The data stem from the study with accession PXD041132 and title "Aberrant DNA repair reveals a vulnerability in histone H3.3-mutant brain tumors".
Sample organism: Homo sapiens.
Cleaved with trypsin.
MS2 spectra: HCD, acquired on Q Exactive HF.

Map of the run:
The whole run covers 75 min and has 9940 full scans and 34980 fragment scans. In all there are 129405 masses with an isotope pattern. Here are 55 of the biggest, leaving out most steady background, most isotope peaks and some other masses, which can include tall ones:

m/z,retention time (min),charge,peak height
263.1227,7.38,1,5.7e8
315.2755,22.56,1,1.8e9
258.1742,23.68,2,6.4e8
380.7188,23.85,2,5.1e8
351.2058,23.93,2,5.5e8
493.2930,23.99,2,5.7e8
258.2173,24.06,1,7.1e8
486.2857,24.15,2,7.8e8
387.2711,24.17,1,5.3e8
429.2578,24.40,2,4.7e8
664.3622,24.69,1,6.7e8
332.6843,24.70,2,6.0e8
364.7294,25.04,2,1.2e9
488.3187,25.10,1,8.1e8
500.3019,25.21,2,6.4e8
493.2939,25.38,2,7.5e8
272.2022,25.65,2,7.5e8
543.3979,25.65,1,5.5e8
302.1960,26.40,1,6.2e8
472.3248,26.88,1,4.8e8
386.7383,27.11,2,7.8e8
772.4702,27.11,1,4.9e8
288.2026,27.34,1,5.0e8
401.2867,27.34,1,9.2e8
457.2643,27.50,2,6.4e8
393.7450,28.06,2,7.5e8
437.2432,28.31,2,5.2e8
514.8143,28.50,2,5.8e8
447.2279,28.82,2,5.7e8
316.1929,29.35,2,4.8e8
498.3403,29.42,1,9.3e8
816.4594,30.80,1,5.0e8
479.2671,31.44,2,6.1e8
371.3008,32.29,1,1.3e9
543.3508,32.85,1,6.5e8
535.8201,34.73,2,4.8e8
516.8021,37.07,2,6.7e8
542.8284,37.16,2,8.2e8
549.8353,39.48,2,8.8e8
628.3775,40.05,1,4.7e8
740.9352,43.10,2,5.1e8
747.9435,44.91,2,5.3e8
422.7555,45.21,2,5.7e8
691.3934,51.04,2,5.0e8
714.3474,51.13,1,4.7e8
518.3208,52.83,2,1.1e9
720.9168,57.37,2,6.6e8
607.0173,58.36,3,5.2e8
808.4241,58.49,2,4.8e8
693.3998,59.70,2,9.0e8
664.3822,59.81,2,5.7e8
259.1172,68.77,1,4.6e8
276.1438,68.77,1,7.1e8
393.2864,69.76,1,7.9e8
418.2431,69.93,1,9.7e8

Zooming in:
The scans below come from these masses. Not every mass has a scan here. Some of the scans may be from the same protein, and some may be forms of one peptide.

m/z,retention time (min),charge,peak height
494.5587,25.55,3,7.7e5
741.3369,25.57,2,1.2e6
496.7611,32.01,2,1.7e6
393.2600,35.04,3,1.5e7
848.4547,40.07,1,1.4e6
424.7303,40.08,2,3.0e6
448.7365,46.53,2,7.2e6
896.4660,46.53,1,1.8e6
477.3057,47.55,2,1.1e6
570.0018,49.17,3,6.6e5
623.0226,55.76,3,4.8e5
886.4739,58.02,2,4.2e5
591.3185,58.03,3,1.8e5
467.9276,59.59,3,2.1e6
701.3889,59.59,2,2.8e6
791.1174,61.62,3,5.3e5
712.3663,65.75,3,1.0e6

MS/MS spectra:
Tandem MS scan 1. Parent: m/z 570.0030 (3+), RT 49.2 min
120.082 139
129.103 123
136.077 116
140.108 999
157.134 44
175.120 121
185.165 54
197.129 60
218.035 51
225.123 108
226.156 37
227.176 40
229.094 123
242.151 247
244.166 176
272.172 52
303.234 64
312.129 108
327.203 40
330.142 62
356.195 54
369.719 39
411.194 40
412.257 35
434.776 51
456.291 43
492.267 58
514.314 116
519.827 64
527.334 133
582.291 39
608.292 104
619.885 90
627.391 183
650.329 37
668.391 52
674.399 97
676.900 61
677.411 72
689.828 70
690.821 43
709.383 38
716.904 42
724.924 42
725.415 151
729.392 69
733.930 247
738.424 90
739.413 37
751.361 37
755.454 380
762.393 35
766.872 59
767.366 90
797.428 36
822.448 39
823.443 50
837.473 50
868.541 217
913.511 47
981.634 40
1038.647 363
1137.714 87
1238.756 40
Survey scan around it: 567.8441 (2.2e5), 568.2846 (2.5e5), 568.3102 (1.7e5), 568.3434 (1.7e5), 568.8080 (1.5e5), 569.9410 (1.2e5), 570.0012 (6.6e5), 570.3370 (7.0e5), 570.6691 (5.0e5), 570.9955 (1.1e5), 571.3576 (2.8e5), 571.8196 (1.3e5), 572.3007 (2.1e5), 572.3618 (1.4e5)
Proposed peptide: GK(prop)NNTVGLIQLNRPK, 0.90
Source protein: Enoyl-CoA hydratase, mitochondrial (ECHS1, P30084)
Fragment assignments:
ion	m/z
y6	755.454
y9	1038.647
y13++	733.930
b2	242.151
y7	868.541
y5	627.391
y2	244.166
y13-NH3++	725.415
internal NN	229.094
y1-H2O	129.103
y4	514.314
internal NNT-H2O	312.129
b2-NH3	225.123
y6-NH3	738.424
y11++	619.885
y10	1137.714
y9++	519.827
internal NNT	330.142
y12++	676.900
b3	356.195
y12-NH3++	668.391
y7++	434.776
y13-H2O++	724.924
y8	981.634
internal LI	227.176
y11	1238.756
y6-NH3++	369.719
b8-H2O	822.448
y2-H2O	226.156
internal GLIQ	412.257

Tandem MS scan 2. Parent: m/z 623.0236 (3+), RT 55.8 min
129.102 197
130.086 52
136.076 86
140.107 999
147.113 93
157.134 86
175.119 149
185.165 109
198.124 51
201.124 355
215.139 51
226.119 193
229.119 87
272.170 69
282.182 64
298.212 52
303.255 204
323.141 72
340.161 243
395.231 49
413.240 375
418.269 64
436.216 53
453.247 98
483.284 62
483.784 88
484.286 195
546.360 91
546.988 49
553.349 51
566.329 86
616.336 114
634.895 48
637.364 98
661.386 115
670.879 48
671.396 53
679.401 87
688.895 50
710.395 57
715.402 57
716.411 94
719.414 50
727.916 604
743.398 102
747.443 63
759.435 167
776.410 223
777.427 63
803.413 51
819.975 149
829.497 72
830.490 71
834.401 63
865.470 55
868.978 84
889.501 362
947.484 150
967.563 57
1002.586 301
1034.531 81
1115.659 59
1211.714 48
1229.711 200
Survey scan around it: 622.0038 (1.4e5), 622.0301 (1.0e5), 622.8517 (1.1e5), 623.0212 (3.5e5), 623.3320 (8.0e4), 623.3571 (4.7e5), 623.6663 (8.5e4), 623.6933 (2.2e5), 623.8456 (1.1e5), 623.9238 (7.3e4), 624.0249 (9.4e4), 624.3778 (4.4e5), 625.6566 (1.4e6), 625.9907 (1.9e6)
Proposed peptide: DLK(prop)PQNLLIDDKGTIK, 0.90
Source protein: Cyclin-dependent kinase 1 (CDK1, P06493)
Fragment assignments:
ion	m/z
y13++	727.916
b3	413.240
y8	889.501
a2	201.124
y9	1002.586
internal PQN	340.161
y7	776.410
y11	1229.711
y1-H2O	129.102
internal PQ	226.119
y14++	819.975
y6	661.386
internal PQNL	453.247
y1	147.113
y5	546.360
b2	229.119
internal PQNLL	566.329
y4	418.269
internal K(prop)P	282.182
y10	1115.659
b7	865.470
internal LK(prop)	298.212
y1-NH3	130.086
internal PQ-CO	198.124
internal TI	215.139
y14+++	546.988
b3-H2O	395.231
y12-NH3++	670.879
y11-H2O	1211.714

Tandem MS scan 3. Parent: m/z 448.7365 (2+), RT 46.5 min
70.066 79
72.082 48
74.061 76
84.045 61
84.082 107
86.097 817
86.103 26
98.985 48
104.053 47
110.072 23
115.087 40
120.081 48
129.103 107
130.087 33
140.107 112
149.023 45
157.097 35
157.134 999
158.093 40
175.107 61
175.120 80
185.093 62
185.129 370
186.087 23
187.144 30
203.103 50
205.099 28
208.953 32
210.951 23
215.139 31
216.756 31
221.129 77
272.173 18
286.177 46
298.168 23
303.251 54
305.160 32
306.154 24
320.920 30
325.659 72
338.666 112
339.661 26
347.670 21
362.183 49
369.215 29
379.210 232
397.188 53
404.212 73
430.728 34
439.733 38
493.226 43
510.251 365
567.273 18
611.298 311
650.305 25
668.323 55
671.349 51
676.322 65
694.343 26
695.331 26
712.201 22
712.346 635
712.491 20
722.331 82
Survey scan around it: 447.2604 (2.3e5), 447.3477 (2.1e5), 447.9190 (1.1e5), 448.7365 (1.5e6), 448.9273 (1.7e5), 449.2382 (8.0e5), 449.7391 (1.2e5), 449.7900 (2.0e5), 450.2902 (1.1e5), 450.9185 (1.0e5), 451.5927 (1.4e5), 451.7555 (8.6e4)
Proposed peptide: ALTTMGFR, 0.98
Source protein: Sorcin (SRI, P30626)
Fragment assignments:
ion	m/z
a2	157.134
immonium L/I	86.097
y6	712.346
b2	185.129
y4	510.251
y5	611.298
y3	379.210
y1	175.120
immonium T	74.061
y7-H2O++	404.212
internal TT-H2O	185.093
internal TT-CO	175.107
internal TT	203.103
y3-NH3	362.183
immonium F	120.081
immonium M	104.053
b3	286.177
y4-NH3	493.226
y1-NH3	158.093
parent-H2O++	439.733
y2-NH3	305.160
internal LT	215.139
internal LT-CO	187.144
b4-H2O	369.215
internal GF	205.099
y6-H2O	694.343
y5++	306.154
y6-H2O++	347.670

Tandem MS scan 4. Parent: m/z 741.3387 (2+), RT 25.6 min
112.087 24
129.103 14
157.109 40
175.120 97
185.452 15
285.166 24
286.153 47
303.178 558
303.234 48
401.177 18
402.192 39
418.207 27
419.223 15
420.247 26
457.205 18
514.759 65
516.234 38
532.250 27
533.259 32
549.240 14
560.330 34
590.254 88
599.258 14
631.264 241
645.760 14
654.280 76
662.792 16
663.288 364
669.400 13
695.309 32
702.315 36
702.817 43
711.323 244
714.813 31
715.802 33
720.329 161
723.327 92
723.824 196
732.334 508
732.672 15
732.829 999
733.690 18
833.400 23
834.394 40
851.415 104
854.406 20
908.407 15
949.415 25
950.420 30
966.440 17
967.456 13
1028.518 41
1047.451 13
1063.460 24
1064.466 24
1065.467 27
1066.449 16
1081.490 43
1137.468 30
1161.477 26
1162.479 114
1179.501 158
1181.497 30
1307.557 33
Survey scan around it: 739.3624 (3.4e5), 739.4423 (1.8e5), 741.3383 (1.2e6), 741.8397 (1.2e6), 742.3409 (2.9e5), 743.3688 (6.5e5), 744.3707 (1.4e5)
Proposed peptide: MGGRNDYRNDQR, 0.99
Source protein: TATA-binding protein-associated factor 2N (TAF15, Q92804)
Fragment assignments:
ion	m/z
parent-NH3++	732.829
y2	303.178
parent-H2O++	732.334
b6	631.264
b10	1179.501
b10-NH3	1162.479
y6	851.415
y1	175.120
b10++	590.254
b11++	654.280
y2-NH3	286.153
y6-NH3	834.394
y1-H2O	157.109
b4	402.192
b5	516.234
b11	1307.557
b8	950.420
y4	532.250
y3	418.207
b9 isotope	1065.467
b10-H2O	1161.477
y7-NH3	949.415
y2-H2O	285.166
b9	1064.466
immonium R-NH3	112.087
y8-NH3	1063.460
y6-H2O	833.400
y3-NH3	401.177
y7	966.440
b11-NH3++	645.760
internal RNDY	549.240
b9-NH3	1047.451

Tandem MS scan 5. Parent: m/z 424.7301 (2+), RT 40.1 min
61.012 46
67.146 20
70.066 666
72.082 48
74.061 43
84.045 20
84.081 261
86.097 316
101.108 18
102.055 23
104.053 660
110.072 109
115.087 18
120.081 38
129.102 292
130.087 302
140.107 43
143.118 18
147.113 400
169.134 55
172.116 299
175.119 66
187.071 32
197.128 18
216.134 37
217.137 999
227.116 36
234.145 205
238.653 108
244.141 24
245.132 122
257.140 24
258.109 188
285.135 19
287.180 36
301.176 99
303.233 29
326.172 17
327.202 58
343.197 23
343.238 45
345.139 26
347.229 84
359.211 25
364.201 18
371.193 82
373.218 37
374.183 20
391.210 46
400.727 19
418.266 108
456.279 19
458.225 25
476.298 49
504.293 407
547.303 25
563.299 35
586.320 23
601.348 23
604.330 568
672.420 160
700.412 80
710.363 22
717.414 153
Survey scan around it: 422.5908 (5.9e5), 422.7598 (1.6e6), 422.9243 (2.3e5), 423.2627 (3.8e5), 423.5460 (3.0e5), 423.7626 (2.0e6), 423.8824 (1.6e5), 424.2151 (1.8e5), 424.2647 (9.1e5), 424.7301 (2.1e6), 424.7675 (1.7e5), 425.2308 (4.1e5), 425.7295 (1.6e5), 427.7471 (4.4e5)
Proposed peptide: MLGEALSK, 0.99
Source protein: Prohibitin-2 (PHB2, Q99623)
Fragment assignments:
ion	m/z
a2	217.137
immonium M	104.053
y6	604.330
y1	147.113
immonium L/I	86.097
y1-NH3	130.087
y1-H2O	129.102
immonium K-NH3	84.081
y2	234.145
internal GEA	258.109
y7	717.414
b2	245.132
y4	418.266
y3	347.229
internal LGEA	371.193
y2-H2O	216.134
internal GE	187.071
y7++	359.211
y5	547.303
y6-H2O	586.320
immonium E	102.055
immonium E-H2O	84.045
immonium K	101.108

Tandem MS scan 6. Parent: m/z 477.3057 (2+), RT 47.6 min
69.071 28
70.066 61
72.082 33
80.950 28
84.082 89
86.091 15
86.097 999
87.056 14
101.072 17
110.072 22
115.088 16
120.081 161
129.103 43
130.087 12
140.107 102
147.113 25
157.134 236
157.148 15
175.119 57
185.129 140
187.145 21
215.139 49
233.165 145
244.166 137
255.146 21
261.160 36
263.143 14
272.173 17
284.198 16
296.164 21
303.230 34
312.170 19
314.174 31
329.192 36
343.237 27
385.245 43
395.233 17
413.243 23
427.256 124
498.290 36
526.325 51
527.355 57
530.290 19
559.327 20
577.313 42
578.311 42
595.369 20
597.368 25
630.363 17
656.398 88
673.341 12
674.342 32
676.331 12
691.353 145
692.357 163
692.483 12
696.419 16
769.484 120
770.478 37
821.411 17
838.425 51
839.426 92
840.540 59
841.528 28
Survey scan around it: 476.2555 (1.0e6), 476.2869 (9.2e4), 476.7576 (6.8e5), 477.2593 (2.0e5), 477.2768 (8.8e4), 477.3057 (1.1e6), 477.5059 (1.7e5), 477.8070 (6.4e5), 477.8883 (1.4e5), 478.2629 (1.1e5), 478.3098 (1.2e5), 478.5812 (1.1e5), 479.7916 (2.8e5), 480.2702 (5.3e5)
Proposed peptide: LALEK(prop)VPK, 0.90
Source protein: Phosphatidylinositol 4-kinase type 2-alpha (PI4K2A, Q9BTU6)
Fragment assignments:
ion	m/z
immonium L/I	86.097
a2	157.134
b2	185.129
y2	244.166
b4	427.256
y6	769.484
immonium K-NH3	84.082
y5	656.398
immonium P	70.066
y4	527.355
internal LEK(prop)V	526.325
y1-H2O	129.103
y6++	385.245
internal ALEK(prop)	498.290
immonium V	72.082
internal EK(prop)	314.174
y3	343.237
y1	147.113
internal EK(prop)V	413.243
internal EK(prop)V-H2O	395.233
internal K(prop)V	284.198
y1-NH3	130.087

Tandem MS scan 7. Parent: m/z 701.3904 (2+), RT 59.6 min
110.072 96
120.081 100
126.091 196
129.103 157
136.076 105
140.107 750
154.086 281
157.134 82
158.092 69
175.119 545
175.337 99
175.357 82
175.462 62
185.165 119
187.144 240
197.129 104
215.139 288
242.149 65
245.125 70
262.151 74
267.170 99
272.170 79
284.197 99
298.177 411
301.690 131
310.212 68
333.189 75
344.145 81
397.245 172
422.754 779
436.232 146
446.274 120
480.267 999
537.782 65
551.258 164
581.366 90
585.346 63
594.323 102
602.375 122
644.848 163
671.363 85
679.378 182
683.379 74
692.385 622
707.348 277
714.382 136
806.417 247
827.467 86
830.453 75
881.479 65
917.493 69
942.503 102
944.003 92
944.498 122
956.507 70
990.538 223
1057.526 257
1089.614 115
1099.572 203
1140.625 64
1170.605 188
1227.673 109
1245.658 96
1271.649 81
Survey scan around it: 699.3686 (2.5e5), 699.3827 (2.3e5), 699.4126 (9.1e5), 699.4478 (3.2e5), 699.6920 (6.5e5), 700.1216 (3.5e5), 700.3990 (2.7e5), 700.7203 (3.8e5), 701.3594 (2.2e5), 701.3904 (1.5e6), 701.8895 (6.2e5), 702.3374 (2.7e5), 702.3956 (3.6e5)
Proposed peptide: LTLDDIERLASR, 0.99
Source protein: Ubiquitin-like protein 4A (UBL4A, P11441)
Fragment assignments:
ion	m/z
y8++	480.267
y7++	422.754
parent-H2O++	692.385
y1	175.119
b2	215.139
y9-NH3	1057.526
a2	187.144
y10-NH3	1170.605
y11++	644.848
y5	602.375
y4	446.274
b2-H2O	197.129
y8-NH3	942.503
y10++	594.323
y7-NH3	827.467
b6	671.363
internal LDD	344.145
y3	333.189
y2	262.151
y2-NH3	245.125
b8	956.507
y1-NH3	158.092
b3-H2O	310.212
y9++	537.782
b10	1140.625
y5-NH3	585.346

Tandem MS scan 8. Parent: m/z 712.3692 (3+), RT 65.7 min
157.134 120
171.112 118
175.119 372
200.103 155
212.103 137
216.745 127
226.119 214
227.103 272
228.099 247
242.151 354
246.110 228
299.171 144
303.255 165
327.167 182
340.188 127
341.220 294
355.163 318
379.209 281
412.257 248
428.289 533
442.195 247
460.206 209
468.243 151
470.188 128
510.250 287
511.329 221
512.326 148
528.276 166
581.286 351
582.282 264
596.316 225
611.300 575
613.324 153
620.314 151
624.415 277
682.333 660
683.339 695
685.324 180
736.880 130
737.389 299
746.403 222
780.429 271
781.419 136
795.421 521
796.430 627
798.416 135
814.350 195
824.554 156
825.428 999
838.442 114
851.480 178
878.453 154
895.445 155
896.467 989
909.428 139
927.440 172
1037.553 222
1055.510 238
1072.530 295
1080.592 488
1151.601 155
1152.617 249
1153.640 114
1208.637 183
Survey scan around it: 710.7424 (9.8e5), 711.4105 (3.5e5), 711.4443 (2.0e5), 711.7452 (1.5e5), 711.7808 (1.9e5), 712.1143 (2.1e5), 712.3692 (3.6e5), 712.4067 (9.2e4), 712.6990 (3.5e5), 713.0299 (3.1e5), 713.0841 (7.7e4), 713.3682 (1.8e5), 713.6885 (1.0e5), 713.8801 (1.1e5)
Compared with scan 3, this peptide measures about 1238.63 Da heavier. Recurring here: scan 3's y1, y3, y4 and y5.
Proposed peptide: SGTVDPQELQK(prop)ALTTMGFR, 0.90
Source protein: Sorcin (SRI, P30626)
Fragment assignments:
ion	m/z
y7	825.428
y8	896.467
y5	611.300
y9	1080.592
y1	175.119
internal LQ	242.151
internal PQE	355.163
y4	510.250
y3	379.209
internal PQELQK(prop)	780.429
b5-H2O	442.195
b3-H2O	228.099
b10	1055.510
b3	246.110
y10-NH3++	596.316
internal PQ	226.119
b5	460.206
b8	814.350
y10	1208.637
b4-H2O	327.167
b7	685.324
b9	927.440
y8-H2O	878.453
internal PQEL	468.243
b11++	620.314
b9-H2O	909.428
y13-NH3++	781.419
internal DPQE	470.188
y14++	838.442

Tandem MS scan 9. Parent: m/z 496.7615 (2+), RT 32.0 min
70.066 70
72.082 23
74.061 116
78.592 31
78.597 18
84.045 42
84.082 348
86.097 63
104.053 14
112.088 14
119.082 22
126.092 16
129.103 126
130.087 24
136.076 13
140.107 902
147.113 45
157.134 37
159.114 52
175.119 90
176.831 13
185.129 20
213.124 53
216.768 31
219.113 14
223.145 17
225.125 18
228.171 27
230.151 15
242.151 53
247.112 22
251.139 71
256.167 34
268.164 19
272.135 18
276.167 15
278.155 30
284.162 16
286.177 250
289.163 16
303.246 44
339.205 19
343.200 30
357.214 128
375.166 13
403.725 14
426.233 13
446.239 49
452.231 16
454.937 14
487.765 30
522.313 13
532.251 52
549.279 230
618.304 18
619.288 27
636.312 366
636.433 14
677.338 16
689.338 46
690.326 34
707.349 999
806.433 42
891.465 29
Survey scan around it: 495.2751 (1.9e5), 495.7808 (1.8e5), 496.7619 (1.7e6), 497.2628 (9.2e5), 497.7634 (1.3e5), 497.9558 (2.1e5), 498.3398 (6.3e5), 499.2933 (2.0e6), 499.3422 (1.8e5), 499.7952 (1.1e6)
Proposed peptide: TK(prop)ASPYNR, 0.90
Source protein: Cyclin-dependent kinase 9 (CDK9, P50750)
Fragment assignments:
ion	m/z
y6	707.349
y5	636.312
b2	286.177
y4	549.279
b3	357.214
a1	74.061
y1	175.119
immonium P	70.066
y4-NH3	532.251
y7++	446.239
y6-H2O	689.338
internal K(prop)A	256.167
y6-NH3	690.326
internal K(prop)AS	343.200
y7	891.465
internal K(prop)A-CO	228.171
y5-NH3	619.288
b3-H2O	339.205
b2-H2O	268.164
y2-NH3	272.135
y5-H2O	618.304
y2	289.163
y3	452.231
immonium R-NH3	112.088
immonium Y	136.076
internal PYN	375.166
b4-H2O	426.233

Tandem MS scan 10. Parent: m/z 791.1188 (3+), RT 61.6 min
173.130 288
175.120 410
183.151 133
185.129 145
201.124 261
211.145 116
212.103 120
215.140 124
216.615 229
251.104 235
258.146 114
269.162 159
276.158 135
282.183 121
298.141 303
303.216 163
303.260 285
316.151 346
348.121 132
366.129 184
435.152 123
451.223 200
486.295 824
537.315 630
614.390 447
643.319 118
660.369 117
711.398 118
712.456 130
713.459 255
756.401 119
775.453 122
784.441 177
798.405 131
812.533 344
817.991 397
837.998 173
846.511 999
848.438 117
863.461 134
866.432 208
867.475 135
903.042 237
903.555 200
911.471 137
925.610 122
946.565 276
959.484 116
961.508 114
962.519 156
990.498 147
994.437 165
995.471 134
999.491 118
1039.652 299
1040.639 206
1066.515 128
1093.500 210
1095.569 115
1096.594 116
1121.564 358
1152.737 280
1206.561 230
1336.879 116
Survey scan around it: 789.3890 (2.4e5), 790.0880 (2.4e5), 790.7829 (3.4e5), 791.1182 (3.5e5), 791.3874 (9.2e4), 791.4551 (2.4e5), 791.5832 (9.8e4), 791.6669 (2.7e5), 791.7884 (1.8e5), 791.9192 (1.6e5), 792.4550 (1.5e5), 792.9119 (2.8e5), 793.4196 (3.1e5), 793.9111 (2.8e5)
Proposed peptide: LSDYSIGPNSK(prop)LNLVVKPLEK at M+1, 0.90
Source protein: Ubiquitin-like protein 4A (UBL4A, P11441)
Fragment assignments:
ion	m/z
y15++	846.511
y4	486.295
y5	614.390
y14++	817.991
b3	316.151
y7	812.533
b3-H2O	298.141
y9	1039.652
a2	173.130
y10	1152.737
y17++	946.565
b2	201.124
y6	713.459
y16++	903.042
internal YS	251.104
internal SDY	366.129
y15-NH3++	837.998
y2	276.158
internal PL-CO	183.151
internal SDY-H2O	348.121
y12++	712.456
y8	925.610
internal PN	212.103
internal PL	211.145
y11	1336.879
y2-H2O	258.146

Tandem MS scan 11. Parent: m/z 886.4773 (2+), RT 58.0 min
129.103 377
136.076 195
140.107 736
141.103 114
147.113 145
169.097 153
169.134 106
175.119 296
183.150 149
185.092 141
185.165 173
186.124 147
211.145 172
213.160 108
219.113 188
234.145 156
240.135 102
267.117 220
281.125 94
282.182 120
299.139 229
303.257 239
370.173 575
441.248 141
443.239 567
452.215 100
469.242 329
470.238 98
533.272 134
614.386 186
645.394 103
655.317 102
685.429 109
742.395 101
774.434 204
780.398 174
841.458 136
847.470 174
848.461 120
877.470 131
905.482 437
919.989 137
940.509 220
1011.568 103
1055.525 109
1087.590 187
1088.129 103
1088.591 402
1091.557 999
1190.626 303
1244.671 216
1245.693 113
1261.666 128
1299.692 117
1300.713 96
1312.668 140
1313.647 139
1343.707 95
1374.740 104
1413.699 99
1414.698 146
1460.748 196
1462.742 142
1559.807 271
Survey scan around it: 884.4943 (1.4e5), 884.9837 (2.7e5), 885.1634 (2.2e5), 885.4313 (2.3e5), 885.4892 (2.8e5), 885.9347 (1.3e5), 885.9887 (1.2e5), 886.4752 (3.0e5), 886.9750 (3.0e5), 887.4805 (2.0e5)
Proposed peptide: VLPSNAVWMENSK(prop)LK, 0.85
Source protein: Acyl-coenzyme A thioesterase 9, mitochondrial (ACOT9, Q9Y305)
Fragment assignments:
ion	m/z
y8	1091.557
internal PSNA	370.173
y7	905.482
y1-H2O	129.103
internal PSNAV	469.242
y9	1190.626
y13	1559.807
y6	774.434
y13++	780.398
a2	185.165
y1	147.113
y12	1462.742
parent-H2O++	877.470
y10	1261.666
b2	213.160
y5	645.394
internal PSNAVW	655.317

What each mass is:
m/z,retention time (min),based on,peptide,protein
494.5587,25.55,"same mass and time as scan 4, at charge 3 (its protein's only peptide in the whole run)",MGGRNDYRNDQR,TAF15 (rests on one peptide)
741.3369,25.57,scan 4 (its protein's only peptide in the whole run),MGGRNDYRNDQR,TAF15 (rests on one peptide)
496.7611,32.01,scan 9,TK(prop)ASPYNR,CDK9
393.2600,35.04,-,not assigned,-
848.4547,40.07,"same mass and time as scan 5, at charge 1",MLGEALSK,PHB2
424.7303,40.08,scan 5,MLGEALSK,PHB2
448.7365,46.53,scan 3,ALTTMGFR,SRI
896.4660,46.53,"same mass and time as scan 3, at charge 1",ALTTMGFR,SRI
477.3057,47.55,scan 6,LALEK(prop)VPK,PI4K2A
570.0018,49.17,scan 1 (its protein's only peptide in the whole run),GK(prop)NNTVGLIQLNRPK,ECHS1 (rests on one peptide)
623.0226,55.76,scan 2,DLK(prop)PQNLLIDDKGTIK,CDK1
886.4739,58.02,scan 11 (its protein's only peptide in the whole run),VLPSNAVWMENSK(prop)LK,ACOT9 (rests on one peptide)
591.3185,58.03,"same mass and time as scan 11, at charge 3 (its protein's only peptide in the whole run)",VLPSNAVWMENSK(prop)LK,ACOT9 (rests on one peptide)
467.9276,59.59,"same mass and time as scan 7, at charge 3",LTLDDIERLASR,UBL4A
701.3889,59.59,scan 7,LTLDDIERLASR,UBL4A
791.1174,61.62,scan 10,LSDYSIGPNSK(prop)LNLVVKPLEK at M+1,UBL4A
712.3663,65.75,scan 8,SGTVDPQELQK(prop)ALTTMGFR,SRI

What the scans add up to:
- Scans 3 and 8: 2 peptides of Sorcin (SRI, P30626). These scans cover residues 117-135 of its 198 residues.
- Scans 7 and 10: 2 peptides of Ubiquitin-like protein 4A (UBL4A, P11441). These scans cover residues 56-76 and 130-141 of its 157 residues.